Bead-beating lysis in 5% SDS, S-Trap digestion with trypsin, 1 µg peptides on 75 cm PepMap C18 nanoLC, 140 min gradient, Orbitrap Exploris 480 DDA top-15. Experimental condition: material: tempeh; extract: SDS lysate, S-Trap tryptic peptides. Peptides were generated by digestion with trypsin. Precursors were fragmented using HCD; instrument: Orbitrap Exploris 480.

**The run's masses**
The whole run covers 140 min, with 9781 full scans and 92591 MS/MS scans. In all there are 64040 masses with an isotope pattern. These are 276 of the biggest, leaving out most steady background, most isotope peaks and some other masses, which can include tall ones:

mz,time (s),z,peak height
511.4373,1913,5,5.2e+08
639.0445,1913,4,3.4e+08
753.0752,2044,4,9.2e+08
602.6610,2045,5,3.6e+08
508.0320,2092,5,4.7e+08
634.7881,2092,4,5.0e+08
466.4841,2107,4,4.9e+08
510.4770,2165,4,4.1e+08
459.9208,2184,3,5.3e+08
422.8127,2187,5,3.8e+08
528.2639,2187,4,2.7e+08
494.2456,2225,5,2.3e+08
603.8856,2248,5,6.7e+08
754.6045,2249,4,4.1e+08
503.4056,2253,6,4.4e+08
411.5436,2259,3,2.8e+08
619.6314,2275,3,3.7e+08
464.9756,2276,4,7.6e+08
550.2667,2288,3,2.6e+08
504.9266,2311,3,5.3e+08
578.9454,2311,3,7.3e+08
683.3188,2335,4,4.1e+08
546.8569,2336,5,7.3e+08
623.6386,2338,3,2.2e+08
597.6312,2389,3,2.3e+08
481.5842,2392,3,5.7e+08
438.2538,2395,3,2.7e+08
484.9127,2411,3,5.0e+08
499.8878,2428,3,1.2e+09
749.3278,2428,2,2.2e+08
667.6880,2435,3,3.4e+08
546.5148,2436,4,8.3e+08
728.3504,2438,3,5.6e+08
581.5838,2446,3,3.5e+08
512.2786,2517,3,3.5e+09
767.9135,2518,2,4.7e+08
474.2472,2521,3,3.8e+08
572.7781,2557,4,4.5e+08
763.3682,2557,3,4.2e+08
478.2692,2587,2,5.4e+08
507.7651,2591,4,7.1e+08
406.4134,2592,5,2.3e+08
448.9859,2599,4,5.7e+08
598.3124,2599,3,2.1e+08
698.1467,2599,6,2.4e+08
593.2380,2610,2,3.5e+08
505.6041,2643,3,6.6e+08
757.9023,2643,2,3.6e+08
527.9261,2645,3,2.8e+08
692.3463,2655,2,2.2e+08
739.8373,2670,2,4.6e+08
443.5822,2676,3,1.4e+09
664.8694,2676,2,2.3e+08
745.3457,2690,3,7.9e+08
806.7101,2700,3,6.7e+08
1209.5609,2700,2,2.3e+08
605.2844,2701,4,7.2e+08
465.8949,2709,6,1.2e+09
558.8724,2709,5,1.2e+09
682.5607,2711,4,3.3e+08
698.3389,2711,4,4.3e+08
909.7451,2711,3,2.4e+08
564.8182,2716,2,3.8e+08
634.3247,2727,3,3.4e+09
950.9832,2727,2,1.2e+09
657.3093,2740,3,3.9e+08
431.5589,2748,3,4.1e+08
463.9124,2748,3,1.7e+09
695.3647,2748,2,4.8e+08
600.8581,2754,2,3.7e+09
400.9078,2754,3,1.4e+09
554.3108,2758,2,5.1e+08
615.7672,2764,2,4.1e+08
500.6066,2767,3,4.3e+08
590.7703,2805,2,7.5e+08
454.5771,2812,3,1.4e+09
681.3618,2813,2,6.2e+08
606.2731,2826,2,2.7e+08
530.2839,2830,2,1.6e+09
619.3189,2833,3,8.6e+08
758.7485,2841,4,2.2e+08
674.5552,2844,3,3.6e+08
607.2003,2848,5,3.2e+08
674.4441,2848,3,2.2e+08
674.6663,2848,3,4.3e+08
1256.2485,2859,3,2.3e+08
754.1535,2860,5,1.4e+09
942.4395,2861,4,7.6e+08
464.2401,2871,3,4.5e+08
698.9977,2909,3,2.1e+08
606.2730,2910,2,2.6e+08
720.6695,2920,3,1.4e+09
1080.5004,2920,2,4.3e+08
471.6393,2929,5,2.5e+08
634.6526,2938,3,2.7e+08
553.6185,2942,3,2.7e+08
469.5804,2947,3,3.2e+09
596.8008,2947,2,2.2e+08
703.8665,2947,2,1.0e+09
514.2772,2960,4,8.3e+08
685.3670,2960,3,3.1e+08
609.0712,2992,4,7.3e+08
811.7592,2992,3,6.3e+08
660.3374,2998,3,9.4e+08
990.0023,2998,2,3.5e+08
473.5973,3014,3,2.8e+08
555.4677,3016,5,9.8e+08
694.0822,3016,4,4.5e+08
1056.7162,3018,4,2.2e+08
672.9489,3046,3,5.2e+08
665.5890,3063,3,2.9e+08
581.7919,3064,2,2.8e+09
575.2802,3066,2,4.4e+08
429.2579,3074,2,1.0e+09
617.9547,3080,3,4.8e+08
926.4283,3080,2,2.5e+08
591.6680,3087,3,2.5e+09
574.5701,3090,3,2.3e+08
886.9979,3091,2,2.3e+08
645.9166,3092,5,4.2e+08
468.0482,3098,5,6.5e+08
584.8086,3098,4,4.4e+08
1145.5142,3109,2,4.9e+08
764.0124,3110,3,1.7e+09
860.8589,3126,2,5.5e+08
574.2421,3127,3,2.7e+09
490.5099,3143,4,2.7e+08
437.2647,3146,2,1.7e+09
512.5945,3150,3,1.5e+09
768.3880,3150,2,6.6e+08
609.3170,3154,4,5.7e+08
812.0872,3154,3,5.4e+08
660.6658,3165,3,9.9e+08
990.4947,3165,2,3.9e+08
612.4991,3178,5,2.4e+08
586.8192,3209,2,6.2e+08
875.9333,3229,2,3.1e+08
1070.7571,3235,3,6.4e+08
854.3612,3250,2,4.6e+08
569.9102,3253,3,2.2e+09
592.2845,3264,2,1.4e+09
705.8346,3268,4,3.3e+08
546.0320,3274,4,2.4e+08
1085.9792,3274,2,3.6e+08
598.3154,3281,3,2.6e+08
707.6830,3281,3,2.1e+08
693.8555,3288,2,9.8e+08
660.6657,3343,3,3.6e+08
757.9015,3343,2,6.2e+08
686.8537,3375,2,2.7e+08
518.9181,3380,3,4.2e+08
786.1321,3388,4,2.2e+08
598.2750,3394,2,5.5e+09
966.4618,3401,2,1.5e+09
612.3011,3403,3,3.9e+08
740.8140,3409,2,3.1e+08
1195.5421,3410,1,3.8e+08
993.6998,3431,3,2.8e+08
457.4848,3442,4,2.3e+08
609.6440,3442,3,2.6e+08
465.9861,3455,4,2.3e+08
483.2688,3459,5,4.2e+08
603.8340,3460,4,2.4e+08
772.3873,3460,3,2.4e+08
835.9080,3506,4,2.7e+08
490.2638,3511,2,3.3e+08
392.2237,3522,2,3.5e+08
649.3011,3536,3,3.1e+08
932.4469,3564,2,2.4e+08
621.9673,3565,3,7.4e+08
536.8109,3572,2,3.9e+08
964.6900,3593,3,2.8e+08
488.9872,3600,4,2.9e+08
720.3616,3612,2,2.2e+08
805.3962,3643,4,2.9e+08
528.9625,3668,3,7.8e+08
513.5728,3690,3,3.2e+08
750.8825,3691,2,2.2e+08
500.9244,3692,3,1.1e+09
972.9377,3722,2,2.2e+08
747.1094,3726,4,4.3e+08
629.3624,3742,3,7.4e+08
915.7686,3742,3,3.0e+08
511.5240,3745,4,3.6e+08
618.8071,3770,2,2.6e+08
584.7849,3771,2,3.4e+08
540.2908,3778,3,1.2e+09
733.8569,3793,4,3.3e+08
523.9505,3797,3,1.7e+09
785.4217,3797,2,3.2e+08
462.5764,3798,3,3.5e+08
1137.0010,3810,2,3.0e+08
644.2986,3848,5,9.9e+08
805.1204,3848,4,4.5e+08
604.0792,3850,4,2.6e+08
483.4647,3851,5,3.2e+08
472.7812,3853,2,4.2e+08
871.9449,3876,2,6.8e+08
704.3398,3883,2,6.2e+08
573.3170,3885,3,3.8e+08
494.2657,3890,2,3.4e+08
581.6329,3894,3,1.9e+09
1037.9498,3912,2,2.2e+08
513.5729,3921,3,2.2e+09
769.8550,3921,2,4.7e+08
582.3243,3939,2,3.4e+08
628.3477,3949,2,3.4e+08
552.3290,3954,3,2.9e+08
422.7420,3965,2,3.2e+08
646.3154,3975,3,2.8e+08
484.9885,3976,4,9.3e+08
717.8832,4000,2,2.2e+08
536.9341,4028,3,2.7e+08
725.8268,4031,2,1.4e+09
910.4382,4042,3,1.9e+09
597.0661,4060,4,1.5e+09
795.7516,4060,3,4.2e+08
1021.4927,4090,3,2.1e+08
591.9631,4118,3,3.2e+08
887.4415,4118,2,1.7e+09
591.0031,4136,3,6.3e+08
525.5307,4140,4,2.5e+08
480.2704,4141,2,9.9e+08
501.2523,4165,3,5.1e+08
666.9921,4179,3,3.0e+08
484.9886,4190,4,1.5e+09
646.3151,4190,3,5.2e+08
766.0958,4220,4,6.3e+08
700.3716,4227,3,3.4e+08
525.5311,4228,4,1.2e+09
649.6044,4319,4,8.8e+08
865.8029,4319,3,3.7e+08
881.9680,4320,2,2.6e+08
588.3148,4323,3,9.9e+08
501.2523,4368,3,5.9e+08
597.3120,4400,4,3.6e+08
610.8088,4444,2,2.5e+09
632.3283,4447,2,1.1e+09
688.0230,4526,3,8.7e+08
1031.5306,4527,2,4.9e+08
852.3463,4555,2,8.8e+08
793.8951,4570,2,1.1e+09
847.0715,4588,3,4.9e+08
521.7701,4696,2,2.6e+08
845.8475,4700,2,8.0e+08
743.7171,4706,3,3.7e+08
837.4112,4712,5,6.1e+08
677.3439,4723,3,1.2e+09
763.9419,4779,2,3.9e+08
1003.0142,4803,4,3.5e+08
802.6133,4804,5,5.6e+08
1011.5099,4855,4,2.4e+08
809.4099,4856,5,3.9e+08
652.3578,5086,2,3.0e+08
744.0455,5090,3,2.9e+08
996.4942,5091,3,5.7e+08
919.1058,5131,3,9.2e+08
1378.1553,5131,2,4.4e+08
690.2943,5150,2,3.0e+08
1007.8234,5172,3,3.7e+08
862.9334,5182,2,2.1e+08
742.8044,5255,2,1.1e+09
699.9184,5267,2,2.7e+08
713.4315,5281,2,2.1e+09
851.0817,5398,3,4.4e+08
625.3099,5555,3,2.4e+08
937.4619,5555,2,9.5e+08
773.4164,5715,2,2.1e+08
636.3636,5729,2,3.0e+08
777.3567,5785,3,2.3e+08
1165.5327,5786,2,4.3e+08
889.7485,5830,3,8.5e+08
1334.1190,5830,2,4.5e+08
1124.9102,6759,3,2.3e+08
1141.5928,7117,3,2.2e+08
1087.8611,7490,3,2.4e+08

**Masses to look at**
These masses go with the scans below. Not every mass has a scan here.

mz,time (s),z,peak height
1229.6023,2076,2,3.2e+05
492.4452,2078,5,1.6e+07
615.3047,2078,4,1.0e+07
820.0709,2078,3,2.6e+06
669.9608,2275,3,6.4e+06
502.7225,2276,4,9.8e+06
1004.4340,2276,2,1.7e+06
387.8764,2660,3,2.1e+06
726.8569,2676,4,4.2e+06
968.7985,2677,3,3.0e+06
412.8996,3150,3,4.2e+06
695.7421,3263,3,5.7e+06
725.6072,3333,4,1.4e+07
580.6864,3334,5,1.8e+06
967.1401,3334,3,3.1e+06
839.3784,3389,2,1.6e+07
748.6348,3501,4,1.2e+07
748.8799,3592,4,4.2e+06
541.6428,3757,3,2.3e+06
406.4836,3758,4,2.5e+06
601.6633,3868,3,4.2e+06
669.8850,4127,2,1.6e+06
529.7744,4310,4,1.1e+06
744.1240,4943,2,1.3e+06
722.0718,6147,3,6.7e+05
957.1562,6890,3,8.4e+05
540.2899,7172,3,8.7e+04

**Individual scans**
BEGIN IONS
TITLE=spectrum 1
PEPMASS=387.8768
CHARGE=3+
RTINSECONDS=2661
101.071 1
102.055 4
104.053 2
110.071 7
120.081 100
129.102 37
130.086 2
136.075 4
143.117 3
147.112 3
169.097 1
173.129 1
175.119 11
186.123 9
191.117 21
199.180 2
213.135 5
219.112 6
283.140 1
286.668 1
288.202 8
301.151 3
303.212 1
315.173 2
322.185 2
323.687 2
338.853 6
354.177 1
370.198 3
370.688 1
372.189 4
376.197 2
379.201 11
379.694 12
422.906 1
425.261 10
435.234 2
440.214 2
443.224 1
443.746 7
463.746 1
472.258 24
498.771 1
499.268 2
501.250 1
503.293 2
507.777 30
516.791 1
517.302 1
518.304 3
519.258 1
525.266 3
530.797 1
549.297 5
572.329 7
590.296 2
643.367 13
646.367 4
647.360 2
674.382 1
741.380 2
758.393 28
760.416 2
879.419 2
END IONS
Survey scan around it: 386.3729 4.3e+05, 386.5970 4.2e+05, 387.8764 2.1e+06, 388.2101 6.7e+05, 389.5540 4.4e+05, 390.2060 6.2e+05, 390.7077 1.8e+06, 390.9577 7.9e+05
Sequence: FAGKDAFHLR
Reliability: almost certain
Annotation: 175.119 (y1); 288.202 (y2); 425.261 (y3); 213.135 (y3^2); 572.329 (y4); 286.668 (y4^2); 643.367 (y5); 322.185 (y5^2); 758.393 (y6); 443.746 (y7^2); 472.258 (y8^2); 315.173 (y8^3); 507.777 (y9^2); 338.853 (y9^3); 219.112 (b2); 519.258 (b5); 590.296 (b6); 435.234 (y7-NH3^2); 463.746 (y8-NH3^2); 498.771 (y9-H2O^2); 499.268 (y9-NH3^2); 191.117 (a2); 186.123 (int. GK); 301.151 (int. GKD); 372.189 (int. AGKD); 110.071 (H immonium); 120.081 (F immonium)

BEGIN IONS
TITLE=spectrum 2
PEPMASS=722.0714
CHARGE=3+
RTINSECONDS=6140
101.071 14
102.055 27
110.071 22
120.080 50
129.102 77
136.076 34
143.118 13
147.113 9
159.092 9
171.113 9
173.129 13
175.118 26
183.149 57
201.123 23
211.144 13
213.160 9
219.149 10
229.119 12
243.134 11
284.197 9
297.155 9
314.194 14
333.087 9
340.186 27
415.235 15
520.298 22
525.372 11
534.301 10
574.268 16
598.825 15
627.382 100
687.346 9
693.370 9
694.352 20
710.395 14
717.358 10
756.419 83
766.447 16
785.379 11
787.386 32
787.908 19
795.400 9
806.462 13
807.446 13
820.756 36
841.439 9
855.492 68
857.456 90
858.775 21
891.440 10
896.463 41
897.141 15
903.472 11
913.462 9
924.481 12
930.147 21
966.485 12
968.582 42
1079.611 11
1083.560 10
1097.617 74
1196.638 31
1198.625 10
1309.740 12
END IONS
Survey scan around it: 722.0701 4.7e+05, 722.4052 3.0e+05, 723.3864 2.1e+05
Sequence: GLIKIN(deam)GC(cam)PIELVEPEILR
Reliability: highly likely
Annotation: 175.118 (y1); 627.382 (y5); 314.194 (y5^2); 756.419 (y6); 855.492 (y7); 968.582 (y8); 1097.617 (y9); 171.113 (b2); 284.197 (b3); 525.372 (b5); 857.456 (b8); 534.301 (b10^2); 1196.638 (b11); 598.825 (b11^2); 1309.740 (b12); 1079.611 (y9-H2O); 143.118 (a2); 183.149 (int. PI-CO); 201.123 (int. IN(deam)-CO); 211.144 (int. PI); 213.160 (int. LV); 229.119 (int. IN(deam)); 243.134 (int. IE); 333.087 (int. N(deam)GC(cam)); 340.186 (int. PIE); 102.055 (E immonium)

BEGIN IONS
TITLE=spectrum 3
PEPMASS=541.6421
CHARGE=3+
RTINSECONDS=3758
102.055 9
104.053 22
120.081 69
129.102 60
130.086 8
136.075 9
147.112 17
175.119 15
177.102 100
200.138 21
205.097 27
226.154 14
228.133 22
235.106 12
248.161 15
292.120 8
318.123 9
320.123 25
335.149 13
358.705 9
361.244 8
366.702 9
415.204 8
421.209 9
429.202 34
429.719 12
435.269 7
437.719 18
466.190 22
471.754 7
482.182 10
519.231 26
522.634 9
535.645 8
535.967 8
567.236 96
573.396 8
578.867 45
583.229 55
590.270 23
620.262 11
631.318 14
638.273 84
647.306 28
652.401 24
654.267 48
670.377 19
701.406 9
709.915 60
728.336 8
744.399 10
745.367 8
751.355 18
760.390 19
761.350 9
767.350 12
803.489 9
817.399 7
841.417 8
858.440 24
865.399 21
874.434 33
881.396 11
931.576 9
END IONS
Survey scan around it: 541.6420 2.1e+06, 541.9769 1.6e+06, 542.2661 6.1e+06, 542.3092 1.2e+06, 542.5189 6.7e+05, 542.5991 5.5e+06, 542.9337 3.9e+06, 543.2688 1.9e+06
Sequence: GFDFPKKTEVLLTK
Reliability: almost certain
Annotation: 147.112 (y1); 248.161 (y2); 361.244 (y3); 573.396 (y5); 803.489 (y7); 931.576 (y8); 578.867 (y10^2); 652.401 (y11^2); 435.269 (y11^3); 709.915 (y12^2); 522.634 (y13^3); 205.097 (b2); 320.123 (b3); 129.102 (y1-H2O); 130.086 (y1-NH3); 701.406 (y12-NH3^2); 177.102 (a2); 535.967 (prec-NH3^3); 102.055 (E immonium); 120.081 (F immonium)
Likely also present: M(ox)EKELINLATMC(cam)R [z=3] - 175.119 (y1); 335.149 (y2); 466.190 (y3); 567.236 (y4); 638.273 (y5); 647.306 (b5); 751.355 (y6); 760.390 (b6); 865.399 (y7); 874.434 (b7)

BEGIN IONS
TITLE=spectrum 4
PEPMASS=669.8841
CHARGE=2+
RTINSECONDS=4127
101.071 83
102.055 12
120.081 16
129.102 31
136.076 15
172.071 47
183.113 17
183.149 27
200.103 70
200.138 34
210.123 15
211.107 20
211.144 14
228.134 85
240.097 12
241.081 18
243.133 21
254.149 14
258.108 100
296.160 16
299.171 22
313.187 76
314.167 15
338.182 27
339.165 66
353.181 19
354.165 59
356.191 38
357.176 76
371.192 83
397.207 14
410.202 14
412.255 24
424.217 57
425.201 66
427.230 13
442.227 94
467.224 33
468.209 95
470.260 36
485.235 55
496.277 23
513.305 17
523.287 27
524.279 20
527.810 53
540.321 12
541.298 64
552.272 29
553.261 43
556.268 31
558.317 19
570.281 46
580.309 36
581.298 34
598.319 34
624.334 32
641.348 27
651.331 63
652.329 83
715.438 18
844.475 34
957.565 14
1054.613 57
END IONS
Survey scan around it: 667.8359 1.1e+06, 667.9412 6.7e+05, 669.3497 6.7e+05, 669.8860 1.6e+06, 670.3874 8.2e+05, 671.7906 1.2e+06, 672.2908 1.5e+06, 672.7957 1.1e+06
Sequence: GNLPIEGTPTIVK
Reliability: highly likely
Annotation: 715.438 (y7); 844.475 (y8); 957.565 (y9); 1054.613 (y10); 527.810 (y10^2); 172.071 (b2); 624.334 (b6); 129.102 (y1-H2O); 102.055 (E immonium)

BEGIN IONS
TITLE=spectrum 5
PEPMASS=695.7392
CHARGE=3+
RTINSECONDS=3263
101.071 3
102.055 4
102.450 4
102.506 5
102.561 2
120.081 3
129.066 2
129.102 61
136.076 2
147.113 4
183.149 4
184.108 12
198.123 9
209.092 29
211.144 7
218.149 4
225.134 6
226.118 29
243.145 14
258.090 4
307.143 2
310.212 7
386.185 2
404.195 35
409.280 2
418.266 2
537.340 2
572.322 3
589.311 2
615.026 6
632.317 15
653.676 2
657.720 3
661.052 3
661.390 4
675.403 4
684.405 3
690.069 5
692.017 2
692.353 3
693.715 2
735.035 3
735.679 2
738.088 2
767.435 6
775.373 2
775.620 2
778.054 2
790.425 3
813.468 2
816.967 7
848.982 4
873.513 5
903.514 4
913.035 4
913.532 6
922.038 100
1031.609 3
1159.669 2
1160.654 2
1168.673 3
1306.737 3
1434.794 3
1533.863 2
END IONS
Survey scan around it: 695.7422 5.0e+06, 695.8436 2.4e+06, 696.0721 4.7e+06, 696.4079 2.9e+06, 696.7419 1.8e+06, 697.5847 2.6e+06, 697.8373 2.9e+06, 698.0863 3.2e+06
Sequence: NKPLVVQFQKLDKESLAK
Reliability: almost certain
Annotation: 147.113 (y1); 218.149 (y2); 418.266 (y4); 675.403 (y6); 790.425 (y7); 903.514 (y8); 1031.609 (y9); 1159.669 (y10); 1306.737 (y11); 1434.794 (y12); 1533.863 (y13); 767.435 (y13^2); 816.967 (y14^2); 873.513 (y15^2); 922.038 (y16^2); 615.026 (y16^3); 243.145 (b2); 129.102 (y1-H2O); 913.035 (y16-H2O^2); 913.532 (y16-NH3^2); 225.134 (b2-H2O); 226.118 (b2-NH3); 690.069 (prec-NH3^3); 183.149 (int. PL-CO); 211.144 (int. PL); 310.212 (int. PLV); 404.195 (int. QFQ); 409.280 (int. PLVV); 537.340 (int. PLVVQ); 684.405 (int. PLVVQF); 101.071 (Q immonium); 102.055 (E immonium); 120.081 (F immonium)

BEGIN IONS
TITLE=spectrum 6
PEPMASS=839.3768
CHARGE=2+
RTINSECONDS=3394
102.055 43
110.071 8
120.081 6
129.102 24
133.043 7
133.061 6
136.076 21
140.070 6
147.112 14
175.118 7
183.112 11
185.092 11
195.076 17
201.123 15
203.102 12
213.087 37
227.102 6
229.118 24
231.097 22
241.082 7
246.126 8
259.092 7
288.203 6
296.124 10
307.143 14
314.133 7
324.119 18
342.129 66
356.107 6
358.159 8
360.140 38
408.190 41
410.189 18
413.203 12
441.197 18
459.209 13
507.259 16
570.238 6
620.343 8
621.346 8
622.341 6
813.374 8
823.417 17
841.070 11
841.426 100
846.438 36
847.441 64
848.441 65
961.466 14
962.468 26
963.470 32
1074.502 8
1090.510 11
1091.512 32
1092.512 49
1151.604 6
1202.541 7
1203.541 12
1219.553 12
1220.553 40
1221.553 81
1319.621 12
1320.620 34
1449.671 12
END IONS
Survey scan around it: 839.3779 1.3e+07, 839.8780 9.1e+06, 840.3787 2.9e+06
Sequence: ETEVEEDPELVTC(cam)K
Reliability: almost certain
Annotation: 147.112 (y1); 307.143 (y2); 408.190 (y3); 507.259 (y4); 620.343 (y5); 846.438 (y7); 961.466 (y8); 1090.510 (y9); 1219.553 (y10); 231.097 (b2); 360.140 (b3); 459.209 (b4); 129.102 (y1-H2O); 213.087 (b2-H2O); 342.129 (b3-H2O); 441.197 (b4-H2O); 570.238 (b5-H2O); 102.055 (a1); 203.102 (a2); 358.159 (int. EVE); 133.043 (C(cam) immonium)

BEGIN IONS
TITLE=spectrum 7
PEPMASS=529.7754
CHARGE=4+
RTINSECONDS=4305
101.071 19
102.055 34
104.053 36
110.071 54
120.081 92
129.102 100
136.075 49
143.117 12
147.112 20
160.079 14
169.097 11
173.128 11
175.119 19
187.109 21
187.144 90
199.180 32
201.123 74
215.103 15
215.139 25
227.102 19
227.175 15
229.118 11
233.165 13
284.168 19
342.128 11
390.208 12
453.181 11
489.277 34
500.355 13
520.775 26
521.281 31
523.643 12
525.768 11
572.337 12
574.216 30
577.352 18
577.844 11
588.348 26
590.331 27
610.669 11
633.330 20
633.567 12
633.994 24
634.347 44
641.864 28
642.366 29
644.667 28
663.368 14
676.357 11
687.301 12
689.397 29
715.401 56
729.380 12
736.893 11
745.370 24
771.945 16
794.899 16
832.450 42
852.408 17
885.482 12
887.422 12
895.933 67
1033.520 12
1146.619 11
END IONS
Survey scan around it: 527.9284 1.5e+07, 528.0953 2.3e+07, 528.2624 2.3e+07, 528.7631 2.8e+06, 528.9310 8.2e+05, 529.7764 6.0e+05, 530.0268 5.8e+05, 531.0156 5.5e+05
Sequence: MTDPEIFEQRYPVILHK
Reliability: highly likely
Annotation: 147.112 (y1); 284.168 (y2); 577.352 (y9^2); 641.864 (y10^2); 715.401 (y11^2); 771.945 (y12^2); 590.331 (y14^3); 574.216 (b5); 687.301 (b6); 129.102 (y1-H2O); 342.128 (int. DPE); 101.071 (Q immonium); 102.055 (E immonium); 104.053 (M immonium); 110.071 (H immonium); 120.081 (F immonium); 136.075 (Y immonium); 642.366 (y10^2+i)

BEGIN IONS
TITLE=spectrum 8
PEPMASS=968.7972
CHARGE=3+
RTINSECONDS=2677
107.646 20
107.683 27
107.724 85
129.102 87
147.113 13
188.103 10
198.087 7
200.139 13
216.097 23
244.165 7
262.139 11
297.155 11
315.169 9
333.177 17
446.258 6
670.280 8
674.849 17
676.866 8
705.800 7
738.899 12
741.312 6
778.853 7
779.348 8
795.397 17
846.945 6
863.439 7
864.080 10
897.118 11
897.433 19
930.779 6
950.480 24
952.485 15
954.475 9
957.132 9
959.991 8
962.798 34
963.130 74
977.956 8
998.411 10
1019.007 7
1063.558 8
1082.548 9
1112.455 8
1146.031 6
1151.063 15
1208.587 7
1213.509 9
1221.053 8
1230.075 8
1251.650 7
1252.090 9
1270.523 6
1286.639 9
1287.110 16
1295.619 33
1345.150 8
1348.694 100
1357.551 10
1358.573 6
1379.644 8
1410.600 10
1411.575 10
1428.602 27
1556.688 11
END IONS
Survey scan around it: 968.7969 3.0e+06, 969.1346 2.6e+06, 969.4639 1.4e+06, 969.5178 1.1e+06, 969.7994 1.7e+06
Sequence: NTVSSDHQENTGSAKPSTISSATSAIADK
Reliability: almost certain
Annotation: 147.113 (y1); 262.139 (y2); 333.177 (y3); 446.258 (y4); 863.439 (y9); 950.480 (y10); 1063.558 (y11); 1251.650 (y13); 1348.694 (y14); 674.849 (y14^2); 738.899 (y15^2); 1082.548 (y22^2); 1151.063 (y23^2); 1208.587 (y24^2); 1252.090 (y25^2); 1295.619 (y26^2); 864.080 (y26^3); 1345.150 (y27^2); 930.779 (y28^3); 216.097 (b2); 315.169 (b3); 741.312 (b7); 998.411 (b9); 1112.455 (b10); 1213.509 (b11); 1270.523 (b12); 1357.551 (b13); 1428.602 (b14); 1556.688 (b15); 778.853 (b15^2); 977.956 (b19^2); 1230.075 (b25^2); 1379.644 (b28^2); 129.102 (y1-H2O); 1287.110 (y26-NH3^2); 198.087 (b2-H2O); 297.155 (b3-H2O); 670.280 (b13-H2O^2); 1410.600 (b14-H2O); 1411.575 (b14-NH3); 705.800 (b14-H2O^2); 1221.053 (b25-H2O^2); 188.103 (a2); 962.798 (prec-H2O^3); 963.130 (prec-NH3^3); 200.139 (int. AK); 779.348 (b15^2+i)

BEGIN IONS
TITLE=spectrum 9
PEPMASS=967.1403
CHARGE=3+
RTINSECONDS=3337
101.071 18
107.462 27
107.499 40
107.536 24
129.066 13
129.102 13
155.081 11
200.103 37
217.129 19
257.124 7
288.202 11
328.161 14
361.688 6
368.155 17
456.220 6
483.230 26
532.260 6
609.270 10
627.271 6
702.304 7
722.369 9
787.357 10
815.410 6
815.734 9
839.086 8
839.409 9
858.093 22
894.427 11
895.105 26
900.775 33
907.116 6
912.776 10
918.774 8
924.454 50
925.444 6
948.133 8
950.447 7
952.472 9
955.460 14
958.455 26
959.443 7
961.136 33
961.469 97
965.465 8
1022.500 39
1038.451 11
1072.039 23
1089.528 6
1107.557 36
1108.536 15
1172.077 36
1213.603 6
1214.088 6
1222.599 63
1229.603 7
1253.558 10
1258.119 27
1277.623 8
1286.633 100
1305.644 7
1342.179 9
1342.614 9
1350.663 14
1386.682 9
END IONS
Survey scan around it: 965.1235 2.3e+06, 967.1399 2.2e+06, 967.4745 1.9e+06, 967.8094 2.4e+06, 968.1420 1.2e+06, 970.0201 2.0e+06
Sequence: GAAQGATEAVKQTLGLGEHDQDNRRNY
Reliability: almost certain
Annotation: 722.369 (y5); 361.688 (y5^2); 965.465 (y7); 483.230 (y7^2); 609.270 (y9^2); 702.304 (y11^2); 787.357 (y13^2); 894.427 (y15^2); 958.455 (y16^2); 1022.500 (y17^2); 1072.039 (y18^2); 1107.557 (y19^2); 1172.077 (y20^2); 1222.599 (y21^2); 1258.119 (y22^2); 1286.633 (y23^2); 1350.663 (y24^2); 900.775 (y24^3); 924.454 (y25^3); 948.133 (y26^3); 129.066 (b2); 200.103 (b3); 328.161 (b4); 456.220 (b6); 1213.603 (b13); 1089.528 (b22^2); 1214.088 (y21-NH3^2); 1277.623 (y23-H2O^2); 368.155 (b5-NH3); 101.071 (a2); 961.136 (prec-H2O^3); 961.469 (prec-NH3^3); 257.124 (int. AQG)

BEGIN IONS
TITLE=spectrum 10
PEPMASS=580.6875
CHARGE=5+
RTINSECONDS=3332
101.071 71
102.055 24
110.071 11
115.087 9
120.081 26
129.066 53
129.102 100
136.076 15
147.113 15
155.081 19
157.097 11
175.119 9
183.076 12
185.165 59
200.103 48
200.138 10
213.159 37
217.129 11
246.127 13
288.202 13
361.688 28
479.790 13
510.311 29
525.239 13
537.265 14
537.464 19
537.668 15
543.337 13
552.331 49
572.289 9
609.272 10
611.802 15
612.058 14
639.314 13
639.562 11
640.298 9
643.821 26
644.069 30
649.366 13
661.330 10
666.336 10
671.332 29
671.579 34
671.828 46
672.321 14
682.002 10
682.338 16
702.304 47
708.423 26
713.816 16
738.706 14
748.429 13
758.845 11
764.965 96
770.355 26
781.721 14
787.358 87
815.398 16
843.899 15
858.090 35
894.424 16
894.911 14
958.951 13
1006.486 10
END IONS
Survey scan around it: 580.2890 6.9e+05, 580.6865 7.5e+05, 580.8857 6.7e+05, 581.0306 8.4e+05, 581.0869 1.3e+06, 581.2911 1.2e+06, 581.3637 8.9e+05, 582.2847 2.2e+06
The same neutral mass as scan 9, at another charge and at about the same time. Shared peaks include scan 9's b2, b3, y5^2, y9^2, y11^2, y13^2 and y15^2.
Sequence: GAAQGATEAVKQTLGLGEHDQDNRRNY
Reliability: almost certain
Annotation: 361.688 (y5^2); 609.272 (y9^2); 702.304 (y11^2); 758.845 (y12^2); 787.358 (y13^2); 525.239 (y13^3); 843.899 (y14^2); 894.424 (y15^2); 682.002 (y17^3); 738.706 (y19^3); 781.721 (y20^3); 815.398 (y21^3); 858.090 (y23^3); 129.066 (b2); 200.103 (b3); 101.071 (a2); 102.055 (E immonium); 110.071 (H immonium); 136.076 (Y immonium); 682.338 (y17^3+i)

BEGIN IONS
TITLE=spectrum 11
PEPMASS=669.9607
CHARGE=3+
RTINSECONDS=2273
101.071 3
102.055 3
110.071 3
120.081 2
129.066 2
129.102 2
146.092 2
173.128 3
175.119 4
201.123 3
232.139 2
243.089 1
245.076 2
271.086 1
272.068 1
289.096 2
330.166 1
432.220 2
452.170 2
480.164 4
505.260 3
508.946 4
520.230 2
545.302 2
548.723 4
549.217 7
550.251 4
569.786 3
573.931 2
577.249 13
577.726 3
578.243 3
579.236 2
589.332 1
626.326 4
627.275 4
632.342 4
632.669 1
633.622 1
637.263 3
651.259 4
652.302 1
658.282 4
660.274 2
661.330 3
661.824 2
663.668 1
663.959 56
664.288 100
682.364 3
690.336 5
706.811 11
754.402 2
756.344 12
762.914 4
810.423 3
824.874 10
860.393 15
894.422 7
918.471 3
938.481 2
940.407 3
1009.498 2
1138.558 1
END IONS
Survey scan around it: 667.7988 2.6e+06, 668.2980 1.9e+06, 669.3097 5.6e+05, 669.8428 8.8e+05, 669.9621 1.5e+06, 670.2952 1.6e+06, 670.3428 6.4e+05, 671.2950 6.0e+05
Sequence: QC(cam)AHVC(cam)RSDGFIGGQC(cam)R
Reliability: almost certain
Annotation: 175.119 (y1); 520.230 (y4); 577.249 (y5); 690.336 (y6); 894.422 (y8); 706.811 (y12^2); 756.344 (y13^2); 824.874 (y14^2); 550.251 (y14^3); 860.393 (y15^2); 573.931 (y15^3); 940.407 (y16^2); 627.275 (y16^3); 289.096 (b2); 271.086 (b2-H2O); 272.068 (b2-NH3); 480.164 (b4-NH3); 579.236 (b5-NH3); 548.723 (b9-H2O^2); 549.217 (b9-NH3^2); 577.726 (b10-NH3^2); 651.259 (b11-NH3^2); 101.071 (a1); 663.959 (prec-H2O^3); 664.288 (prec-NH3^3); 110.071 (H immonium); 120.081 (F immonium)
Likely also present: SLEAQQHLAEGR [z=2] - 201.123 (b2); 232.139 (y2); 330.166 (b3); 432.220 (y4); 545.302 (y5); 682.364 (y6); 810.423 (y7); 938.481 (y8); 1138.558 (y10)

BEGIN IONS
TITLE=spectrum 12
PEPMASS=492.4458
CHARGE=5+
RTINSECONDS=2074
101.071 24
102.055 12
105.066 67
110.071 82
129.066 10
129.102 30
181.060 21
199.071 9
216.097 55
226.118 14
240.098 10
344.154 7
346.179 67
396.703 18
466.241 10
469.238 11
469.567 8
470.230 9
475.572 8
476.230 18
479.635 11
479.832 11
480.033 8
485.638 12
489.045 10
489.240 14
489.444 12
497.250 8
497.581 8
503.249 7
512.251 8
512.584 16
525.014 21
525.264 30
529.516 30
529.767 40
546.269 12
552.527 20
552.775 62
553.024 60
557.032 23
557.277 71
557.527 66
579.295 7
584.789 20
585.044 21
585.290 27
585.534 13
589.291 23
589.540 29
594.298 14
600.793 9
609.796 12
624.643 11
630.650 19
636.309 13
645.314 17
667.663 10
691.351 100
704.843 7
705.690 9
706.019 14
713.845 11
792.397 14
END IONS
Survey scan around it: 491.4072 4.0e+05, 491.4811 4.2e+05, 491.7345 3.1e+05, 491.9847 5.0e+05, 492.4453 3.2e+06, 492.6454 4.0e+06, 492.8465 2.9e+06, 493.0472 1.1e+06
Sequence: SQQPQHVQVHASTTHTPQQYR
Reliability: almost certain
Annotation: 466.241 (y3); 594.298 (y4); 691.351 (y5); 346.179 (y5^2); 792.397 (y6); 396.703 (y6^2); 609.796 (y10^2); 645.314 (y11^2); 713.845 (y12^2); 476.230 (y12^3); 630.650 (y16^3); 705.690 (y18^3); 216.097 (b2); 344.154 (b3); 585.290 (b10^2); 557.277 (y9-H2O^2); 600.793 (y10-H2O^2); 636.309 (y11-H2O^2); 704.843 (y12-H2O^2); 199.071 (b2-NH3); 489.045 (prec-NH3^5); 226.118 (int. QP); 101.071 (Q immonium); 110.071 (H immonium); 706.019 (y18^3+i)

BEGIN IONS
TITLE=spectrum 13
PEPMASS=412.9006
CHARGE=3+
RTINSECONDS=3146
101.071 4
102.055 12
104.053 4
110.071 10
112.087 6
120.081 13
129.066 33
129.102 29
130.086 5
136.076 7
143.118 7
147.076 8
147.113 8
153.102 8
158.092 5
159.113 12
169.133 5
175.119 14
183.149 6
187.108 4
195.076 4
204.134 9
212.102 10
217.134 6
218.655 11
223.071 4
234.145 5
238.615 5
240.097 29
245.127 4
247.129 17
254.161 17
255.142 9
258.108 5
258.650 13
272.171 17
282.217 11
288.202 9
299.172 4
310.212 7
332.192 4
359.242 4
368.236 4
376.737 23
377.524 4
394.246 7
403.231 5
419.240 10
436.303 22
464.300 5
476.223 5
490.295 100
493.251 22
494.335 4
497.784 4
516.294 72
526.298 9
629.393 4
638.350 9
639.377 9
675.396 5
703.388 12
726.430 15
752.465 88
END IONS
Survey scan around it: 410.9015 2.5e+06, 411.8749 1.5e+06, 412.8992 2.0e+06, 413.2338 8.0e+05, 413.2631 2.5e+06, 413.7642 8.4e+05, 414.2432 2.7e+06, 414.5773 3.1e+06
Sequence: unidentified

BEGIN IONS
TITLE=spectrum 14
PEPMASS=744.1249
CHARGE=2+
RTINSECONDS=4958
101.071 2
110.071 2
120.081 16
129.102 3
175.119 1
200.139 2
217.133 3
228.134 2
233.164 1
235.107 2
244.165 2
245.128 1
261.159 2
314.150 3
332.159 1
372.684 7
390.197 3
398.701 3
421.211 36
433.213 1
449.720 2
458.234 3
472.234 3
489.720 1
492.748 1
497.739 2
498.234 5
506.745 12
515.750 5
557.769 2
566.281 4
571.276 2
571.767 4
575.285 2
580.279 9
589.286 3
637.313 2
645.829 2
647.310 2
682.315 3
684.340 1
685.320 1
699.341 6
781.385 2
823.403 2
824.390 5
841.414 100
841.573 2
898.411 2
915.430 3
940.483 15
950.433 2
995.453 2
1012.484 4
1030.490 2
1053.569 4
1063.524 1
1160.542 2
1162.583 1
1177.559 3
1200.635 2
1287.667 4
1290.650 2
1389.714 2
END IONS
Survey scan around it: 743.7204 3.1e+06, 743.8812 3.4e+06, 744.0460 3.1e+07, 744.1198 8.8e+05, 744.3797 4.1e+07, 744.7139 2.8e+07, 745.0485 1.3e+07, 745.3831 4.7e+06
Sequence: unidentified

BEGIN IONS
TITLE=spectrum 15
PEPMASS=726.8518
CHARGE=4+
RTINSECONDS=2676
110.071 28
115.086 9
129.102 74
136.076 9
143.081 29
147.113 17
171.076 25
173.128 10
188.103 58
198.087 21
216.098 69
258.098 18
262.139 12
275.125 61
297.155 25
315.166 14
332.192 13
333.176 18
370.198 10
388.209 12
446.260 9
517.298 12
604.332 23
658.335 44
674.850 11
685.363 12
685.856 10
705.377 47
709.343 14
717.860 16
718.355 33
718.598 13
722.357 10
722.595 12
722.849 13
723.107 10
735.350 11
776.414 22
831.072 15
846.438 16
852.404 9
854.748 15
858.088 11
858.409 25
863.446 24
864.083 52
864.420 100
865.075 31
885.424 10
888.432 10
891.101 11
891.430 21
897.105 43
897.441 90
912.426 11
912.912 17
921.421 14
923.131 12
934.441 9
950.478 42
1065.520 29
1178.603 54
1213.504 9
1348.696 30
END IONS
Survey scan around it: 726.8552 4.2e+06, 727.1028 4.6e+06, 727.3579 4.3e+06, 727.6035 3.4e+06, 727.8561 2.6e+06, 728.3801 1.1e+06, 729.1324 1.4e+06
The same neutral mass as scan 8, at another charge and at about the same time. The peaks in common include scan 8's y2, y3, y4, y9, y10, y14, y14^2 and y26^3.
Sequence: NTVSSDHQENTGSAKPSTISSATSAIADK
Reliability: almost certain
Annotation: 147.113 (y1); 262.139 (y2); 333.176 (y3); 446.260 (y4); 517.298 (y5); 604.332 (y6); 705.377 (y7); 776.414 (y8); 863.446 (y9); 950.478 (y10); 1348.696 (y14); 674.850 (y14^2); 846.438 (y18^2); 864.083 (y26^3); 897.105 (y27^3); 216.098 (b2); 315.166 (b3); 1213.504 (b11); 921.421 (b18^2); 129.102 (y1-H2O); 198.087 (b2-H2O); 297.155 (b3-H2O); 188.103 (a2); 722.595 (prec-NH3^4); 110.071 (H immonium); 722.849 (prec-NH3^4+i); 864.420 (y26^3+i); 897.441 (y27^3+i)
Likely also present: HHLAEAAEYVGQK [z=2] - 275.125 (b2); 332.192 (y3); 388.209 (b3); 1065.520 (y10); 1178.603 (y11)

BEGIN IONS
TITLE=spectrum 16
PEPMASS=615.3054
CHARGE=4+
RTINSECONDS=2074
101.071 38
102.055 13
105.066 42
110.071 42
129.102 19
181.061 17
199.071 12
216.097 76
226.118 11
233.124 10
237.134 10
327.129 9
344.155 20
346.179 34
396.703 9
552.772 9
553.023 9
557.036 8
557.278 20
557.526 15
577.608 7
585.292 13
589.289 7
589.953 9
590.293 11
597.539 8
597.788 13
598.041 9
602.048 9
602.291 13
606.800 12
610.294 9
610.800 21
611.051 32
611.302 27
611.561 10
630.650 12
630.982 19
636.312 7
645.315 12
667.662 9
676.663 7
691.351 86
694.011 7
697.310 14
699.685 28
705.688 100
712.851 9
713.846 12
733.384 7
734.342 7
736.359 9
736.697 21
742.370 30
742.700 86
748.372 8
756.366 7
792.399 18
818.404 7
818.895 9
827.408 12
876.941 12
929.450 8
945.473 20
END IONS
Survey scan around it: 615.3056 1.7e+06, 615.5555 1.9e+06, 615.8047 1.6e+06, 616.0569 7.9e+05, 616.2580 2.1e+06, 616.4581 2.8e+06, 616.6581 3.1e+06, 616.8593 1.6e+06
Same neutral mass as scan 12, at another charge and at about the same time. The peaks in common include scan 12's y5, y5^2, y6, y6^2, y11^2, y12^2, y16^3 and y18^3.
Sequence: SQQPQHVQVHASTTHTPQQYR
Reliability: almost certain
Annotation: 691.351 (y5); 346.179 (y5^2); 792.399 (y6); 396.703 (y6^2); 929.450 (y7); 645.315 (y11^2); 713.846 (y12^2); 827.408 (y14^2); 876.941 (y15^2); 945.473 (y16^2); 630.650 (y16^3); 705.688 (y18^3); 748.372 (y19^3); 216.097 (b2); 344.155 (b3); 585.292 (b10^2); 589.953 (b16^3); 557.278 (y9-H2O^2); 636.312 (y11-H2O^2); 818.404 (y14-H2O^2); 818.895 (y14-NH3^2); 199.071 (b2-NH3); 327.129 (b3-NH3); 756.366 (b14-H2O^2); 610.800 (prec-H2O^4); 611.051 (prec-NH3^4); 226.118 (int. QP); 237.134 (int. HV); 101.071 (Q immonium); 110.071 (H immonium); 590.293 (b16^3+i); 611.302 (prec-NH3^4+i); 630.982 (y16^3+i)

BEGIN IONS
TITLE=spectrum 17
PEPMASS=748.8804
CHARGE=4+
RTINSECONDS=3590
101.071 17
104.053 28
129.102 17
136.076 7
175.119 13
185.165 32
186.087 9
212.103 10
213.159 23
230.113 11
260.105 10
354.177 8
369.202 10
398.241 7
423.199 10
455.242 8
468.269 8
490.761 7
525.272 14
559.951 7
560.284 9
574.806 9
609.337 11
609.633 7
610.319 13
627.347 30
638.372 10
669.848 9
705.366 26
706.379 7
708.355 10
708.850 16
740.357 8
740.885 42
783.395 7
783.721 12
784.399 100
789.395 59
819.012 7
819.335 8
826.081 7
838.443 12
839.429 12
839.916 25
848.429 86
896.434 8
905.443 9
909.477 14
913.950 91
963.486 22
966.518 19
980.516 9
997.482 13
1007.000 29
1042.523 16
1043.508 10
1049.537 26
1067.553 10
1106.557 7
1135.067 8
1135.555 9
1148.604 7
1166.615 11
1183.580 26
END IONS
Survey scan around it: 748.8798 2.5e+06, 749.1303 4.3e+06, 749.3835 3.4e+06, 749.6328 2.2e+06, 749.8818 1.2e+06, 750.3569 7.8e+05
Sequence: VLGQTQPGGAASVMQSAATRN(deam)EQAGLVGHR
Reliability: more likely than not
Alternative assignments: VLGQTQPGGAASVMQSAATRNEQ(deam)AGLVGHR, less likely
These differ only in where the modification sits.
Annotation (first sequence): 175.119 (y1); 369.202 (y3); 468.269 (y4); 638.372 (y6); 966.518 (y9); 669.848 (y12^2); 705.366 (y13^2); 740.885 (y14^2); 784.399 (y15^2); 848.429 (y16^2); 913.950 (y17^2); 609.633 (y17^3); 963.486 (y18^2); 1007.000 (y19^2); 1042.523 (y20^2); 1106.557 (y22^2); 1135.067 (y23^2); 1183.580 (y24^2); 789.395 (y24^3); 213.159 (b2); 398.241 (b4); 627.347 (b6); 838.443 (b9); 909.477 (b10); 980.516 (b11); 1067.553 (b12); 1166.615 (b13); 839.429 (y16-H2O^2); 839.916 (y16-NH3^2); 905.443 (y17-NH3^2); 609.337 (b6-H2O); 610.319 (b6-NH3); 706.379 (b7-H2O); 1049.537 (b12-H2O); 1148.604 (b13-H2O); 185.165 (a2); 186.087 (int. GQ); 212.103 (int. PGG); 230.113 (int. QT); 260.105 (int. MQ); 354.177 (int. PGGAA); 101.071 (Q immonium); 104.053 (M immonium)

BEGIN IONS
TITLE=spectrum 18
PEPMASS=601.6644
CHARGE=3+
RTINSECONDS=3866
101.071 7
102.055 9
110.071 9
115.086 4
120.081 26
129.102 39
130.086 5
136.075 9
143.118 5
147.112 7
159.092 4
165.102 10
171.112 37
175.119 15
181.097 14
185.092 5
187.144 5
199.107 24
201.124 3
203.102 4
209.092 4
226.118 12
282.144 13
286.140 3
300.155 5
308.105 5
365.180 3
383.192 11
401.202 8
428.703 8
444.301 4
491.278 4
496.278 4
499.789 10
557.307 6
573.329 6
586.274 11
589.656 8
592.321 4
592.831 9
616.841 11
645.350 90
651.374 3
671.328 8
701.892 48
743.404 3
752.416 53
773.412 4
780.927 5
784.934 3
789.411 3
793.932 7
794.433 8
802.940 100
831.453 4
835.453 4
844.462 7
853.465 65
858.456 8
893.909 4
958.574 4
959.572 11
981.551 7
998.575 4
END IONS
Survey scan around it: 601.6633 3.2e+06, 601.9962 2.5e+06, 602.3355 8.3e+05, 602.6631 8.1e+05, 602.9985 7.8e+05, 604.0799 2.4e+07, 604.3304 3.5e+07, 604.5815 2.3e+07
Sequence: PTTTIGSFPQTVELRR
Reliability: almost certain
Annotation: 175.119 (y1); 444.301 (y3); 998.575 (y8); 499.789 (y8^2); 573.329 (y9^2); 616.841 (y10^2); 645.350 (y11^2); 701.892 (y12^2); 752.416 (y13^2); 802.940 (y14^2); 853.465 (y15^2); 199.107 (b2); 300.155 (b3); 401.202 (b4); 981.551 (y8-NH3); 491.278 (y8-NH3^2); 743.404 (y13-H2O^2); 793.932 (y14-H2O^2); 794.433 (y14-NH3^2); 844.462 (y15-H2O^2); 181.097 (b2-H2O); 282.144 (b3-H2O); 383.192 (b4-H2O); 496.278 (b5-H2O); 171.112 (a2); 185.092 (int. TT-H2O); 201.124 (int. TV); 203.102 (int. TT); 226.118 (int. PQ); 101.071 (Q immonium); 102.055 (E immonium); 120.081 (F immonium)

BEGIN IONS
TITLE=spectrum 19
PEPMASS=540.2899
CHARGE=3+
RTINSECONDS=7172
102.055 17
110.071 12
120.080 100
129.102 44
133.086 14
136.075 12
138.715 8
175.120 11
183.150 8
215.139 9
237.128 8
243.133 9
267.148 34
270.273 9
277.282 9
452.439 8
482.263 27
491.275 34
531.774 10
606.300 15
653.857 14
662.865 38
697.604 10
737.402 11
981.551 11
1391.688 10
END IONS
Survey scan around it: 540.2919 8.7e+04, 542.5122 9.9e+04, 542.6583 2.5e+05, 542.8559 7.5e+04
Sequence: none found

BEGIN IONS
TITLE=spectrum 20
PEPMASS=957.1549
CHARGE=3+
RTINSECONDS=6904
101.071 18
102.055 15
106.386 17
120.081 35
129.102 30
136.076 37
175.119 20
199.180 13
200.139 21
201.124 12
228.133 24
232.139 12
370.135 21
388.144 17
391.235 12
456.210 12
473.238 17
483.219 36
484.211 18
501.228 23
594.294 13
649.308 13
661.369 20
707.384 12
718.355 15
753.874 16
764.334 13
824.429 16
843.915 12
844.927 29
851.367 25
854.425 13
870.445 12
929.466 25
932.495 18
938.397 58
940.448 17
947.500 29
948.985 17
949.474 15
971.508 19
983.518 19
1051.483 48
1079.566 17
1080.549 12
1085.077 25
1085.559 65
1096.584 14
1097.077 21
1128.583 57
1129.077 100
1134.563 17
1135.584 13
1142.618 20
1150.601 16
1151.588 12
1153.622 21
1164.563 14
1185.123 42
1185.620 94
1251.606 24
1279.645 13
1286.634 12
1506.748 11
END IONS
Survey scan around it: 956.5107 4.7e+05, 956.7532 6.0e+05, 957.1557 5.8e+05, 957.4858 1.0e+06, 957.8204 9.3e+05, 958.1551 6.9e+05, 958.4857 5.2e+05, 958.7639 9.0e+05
Sequence: EGSNILSGFAPEFLKEAFGVNM(ox)QIVR
Reliability: highly likely
Annotation: 175.119 (y1); 932.495 (y8); 1079.566 (y9); 1150.601 (y10); 1279.645 (y11); 947.500 (y16^2); 1085.077 (y19^2); 1128.583 (y20^2); 1185.123 (y21^2); 388.144 (b4); 501.228 (b5); 1096.584 (y20-CH4SO^2); 370.135 (b4-H2O); 483.219 (b5-H2O); 484.211 (b5-NH3); 102.055 (a1); 473.238 (a5); 101.071 (Q immonium); 120.081 (F immonium); 1097.077 (y20-CH4SO^2+i); 1129.077 (y20^2+i); 1185.620 (y21^2+i)

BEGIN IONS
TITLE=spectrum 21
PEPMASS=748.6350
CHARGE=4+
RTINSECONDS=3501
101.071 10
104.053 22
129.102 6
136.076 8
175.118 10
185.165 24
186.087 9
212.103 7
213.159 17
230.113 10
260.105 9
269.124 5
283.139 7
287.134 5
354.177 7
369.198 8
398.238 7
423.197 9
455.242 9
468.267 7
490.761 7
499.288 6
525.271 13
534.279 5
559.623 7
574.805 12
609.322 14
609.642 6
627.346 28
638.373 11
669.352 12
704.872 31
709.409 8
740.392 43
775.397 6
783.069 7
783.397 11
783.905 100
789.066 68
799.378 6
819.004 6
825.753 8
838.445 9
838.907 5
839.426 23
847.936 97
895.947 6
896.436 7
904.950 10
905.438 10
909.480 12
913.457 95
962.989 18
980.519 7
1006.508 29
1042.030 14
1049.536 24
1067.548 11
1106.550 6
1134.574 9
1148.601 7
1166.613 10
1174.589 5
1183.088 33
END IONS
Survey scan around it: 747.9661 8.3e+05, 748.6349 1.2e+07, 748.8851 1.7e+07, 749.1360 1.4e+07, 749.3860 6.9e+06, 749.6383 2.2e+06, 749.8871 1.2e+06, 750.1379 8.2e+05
Sequence: VLGQTQPGGAASVMQSAATRNEQAGLVGHR
Reliability: almost certain
Annotation: 175.118 (y1); 369.198 (y3); 468.267 (y4); 638.373 (y6); 709.409 (y7); 669.352 (y12^2); 704.872 (y13^2); 740.392 (y14^2); 783.905 (y15^2); 847.936 (y16^2); 913.457 (y17^2); 962.989 (y18^2); 1006.508 (y19^2); 1042.030 (y20^2); 1134.574 (y23^2); 1183.088 (y24^2); 789.066 (y24^3); 213.159 (b2); 398.238 (b4); 499.288 (b5); 627.346 (b6); 838.445 (b9); 909.480 (b10); 980.519 (b11); 1067.548 (b12); 1166.613 (b13); 775.397 (y15-NH3^2); 839.426 (y16-NH3^2); 904.950 (y17-NH3^2); 1174.589 (y24-NH3^2); 1049.536 (b12-H2O); 1148.601 (b13-H2O); 185.165 (a2); 186.087 (int. GQ); 212.103 (int. PGG); 230.113 (int. QT); 260.105 (int. MQ); 269.124 (int. GQT-H2O); 283.139 (int. QPG); 287.134 (int. GQT); 354.177 (int. PGGAA); 101.071 (Q immonium); 104.053 (M immonium)

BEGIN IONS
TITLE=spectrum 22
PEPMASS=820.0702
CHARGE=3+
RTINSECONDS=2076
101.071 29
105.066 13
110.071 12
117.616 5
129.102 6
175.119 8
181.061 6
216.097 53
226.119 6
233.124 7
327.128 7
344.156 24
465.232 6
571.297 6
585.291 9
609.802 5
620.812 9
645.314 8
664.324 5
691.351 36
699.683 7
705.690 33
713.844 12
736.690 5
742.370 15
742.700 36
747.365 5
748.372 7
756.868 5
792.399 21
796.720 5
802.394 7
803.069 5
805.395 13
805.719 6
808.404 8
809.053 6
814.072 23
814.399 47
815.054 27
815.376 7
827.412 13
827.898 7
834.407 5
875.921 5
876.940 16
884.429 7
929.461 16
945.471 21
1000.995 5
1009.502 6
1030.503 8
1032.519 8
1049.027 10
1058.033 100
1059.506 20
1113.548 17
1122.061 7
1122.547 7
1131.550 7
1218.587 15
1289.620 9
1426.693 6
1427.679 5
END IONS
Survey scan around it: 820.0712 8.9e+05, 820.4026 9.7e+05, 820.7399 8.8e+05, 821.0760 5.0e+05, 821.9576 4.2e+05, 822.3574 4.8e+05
Same neutral mass as scan 16, in a different charge state and at about the same time. Shared peaks include that scan's y7, y11^2, y12^2, y14^2, y15^2, y16^2, y18^3 and y19^3.
Sequence: SQQPQHVQVHASTTHTPQQYR
Reliability: almost certain
Annotation: 175.119 (y1); 691.351 (y5); 792.399 (y6); 929.461 (y7); 465.232 (y7^2); 1030.503 (y8); 1131.550 (y9); 1218.587 (y10); 609.802 (y10^2); 1289.620 (y11); 645.314 (y11^2); 1426.693 (y12); 713.844 (y12^2); 827.412 (y14^2); 876.940 (y15^2); 945.471 (y16^2); 1009.502 (y17^2); 1058.033 (y18^2); 705.690 (y18^3); 1122.061 (y19^2); 748.372 (y19^3); 216.097 (b2); 344.156 (b3); 805.395 (b7); 1032.519 (b9); 585.291 (b10^2); 620.812 (b11^2); 664.324 (b12^2); 884.429 (b16^2); 1113.548 (y9-H2O); 1000.995 (y17-NH3^2); 1049.027 (y18-H2O^2); 327.128 (b3-NH3); 756.868 (b14-NH3^2); 875.921 (b16-NH3^2); 814.072 (prec-H2O^3); 814.399 (prec-NH3^3); 226.119 (int. QP); 101.071 (Q immonium); 110.071 (H immonium)

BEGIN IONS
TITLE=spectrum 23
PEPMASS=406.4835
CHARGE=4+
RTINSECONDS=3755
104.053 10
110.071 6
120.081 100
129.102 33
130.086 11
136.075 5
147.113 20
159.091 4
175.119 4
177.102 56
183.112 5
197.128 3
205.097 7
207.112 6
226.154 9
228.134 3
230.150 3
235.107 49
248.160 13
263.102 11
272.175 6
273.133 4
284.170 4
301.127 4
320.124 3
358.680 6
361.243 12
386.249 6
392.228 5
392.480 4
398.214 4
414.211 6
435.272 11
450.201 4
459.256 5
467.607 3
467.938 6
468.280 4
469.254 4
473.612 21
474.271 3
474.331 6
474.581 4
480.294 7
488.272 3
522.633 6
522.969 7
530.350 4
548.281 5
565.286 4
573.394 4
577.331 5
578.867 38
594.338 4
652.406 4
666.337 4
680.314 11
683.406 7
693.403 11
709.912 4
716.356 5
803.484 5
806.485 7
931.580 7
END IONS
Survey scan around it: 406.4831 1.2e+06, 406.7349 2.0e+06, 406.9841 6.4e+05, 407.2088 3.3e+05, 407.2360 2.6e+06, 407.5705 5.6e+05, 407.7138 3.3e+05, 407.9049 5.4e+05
The same neutral mass as scan 3, at another charge and at about the same time. Recurring here: scan 3's y5, y7, y8, y10^2, y11^2, y11^3, y12^2 and y13^3.
Sequence: GFDFPKKTEVLLTK
Reliability: almost certain
Annotation: 147.113 (y1); 248.160 (y2); 361.243 (y3); 474.331 (y4); 573.394 (y5); 803.484 (y7); 931.580 (y8); 578.867 (y10^2); 386.249 (y10^3); 652.406 (y11^2); 435.272 (y11^3); 709.912 (y12^2); 473.612 (y12^3); 522.633 (y13^3); 392.228 (y13^4); 205.097 (b2); 320.124 (b3); 459.256 (b12^3); 129.102 (y1-H2O); 130.086 (y1-NH3); 230.150 (y2-H2O); 177.102 (a2); 226.154 (int. PK); 235.107 (int. FD-CO); 263.102 (int. FD); 683.406 (int. PKKTEV); 120.081 (F immonium); 392.480 (y13^4+i); 522.969 (y13^3+i)

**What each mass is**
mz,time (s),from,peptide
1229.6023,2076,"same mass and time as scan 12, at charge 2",SQQPQHVQVHASTTHTPQQYR
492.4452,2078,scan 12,SQQPQHVQVHASTTHTPQQYR
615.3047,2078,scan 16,SQQPQHVQVHASTTHTPQQYR
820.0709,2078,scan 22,SQQPQHVQVHASTTHTPQQYR
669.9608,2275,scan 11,QC(cam)AHVC(cam)RSDGFIGGQC(cam)R
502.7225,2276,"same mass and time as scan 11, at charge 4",QC(cam)AHVC(cam)RSDGFIGGQC(cam)R
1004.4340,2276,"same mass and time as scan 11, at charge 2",QC(cam)AHVC(cam)RSDGFIGGQC(cam)R
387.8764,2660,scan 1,FAGKDAFHLR
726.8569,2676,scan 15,NTVSSDHQENTGSAKPSTISSATSAIADK
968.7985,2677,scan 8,NTVSSDHQENTGSAKPSTISSATSAIADK
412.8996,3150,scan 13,unlabelled
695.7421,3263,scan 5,NKPLVVQFQKLDKESLAK
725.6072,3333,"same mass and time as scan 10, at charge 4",GAAQGATEAVKQTLGLGEHDQDNRRNY
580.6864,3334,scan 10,GAAQGATEAVKQTLGLGEHDQDNRRNY
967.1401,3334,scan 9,GAAQGATEAVKQTLGLGEHDQDNRRNY
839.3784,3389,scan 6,ETEVEEDPELVTC(cam)K
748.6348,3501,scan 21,VLGQTQPGGAASVMQSAATRNEQAGLVGHR
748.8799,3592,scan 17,VLGQTQPGGAASVMQSAATRN(deam)EQAGLVGHR (site uncertain)
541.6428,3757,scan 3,GFDFPKKTEVLLTK
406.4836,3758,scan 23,GFDFPKKTEVLLTK
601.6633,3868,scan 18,PTTTIGSFPQTVELRR
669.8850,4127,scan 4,GNLPIEGTPTIVK
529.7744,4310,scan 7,MTDPEIFEQRYPVILHK
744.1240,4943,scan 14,unlabelled
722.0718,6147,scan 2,GLIKIN(deam)GC(cam)PIELVEPEILR
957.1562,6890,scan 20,EGSNILSGFAPEFLKEAFGVNM(ox)QIVR
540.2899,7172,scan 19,unlabelled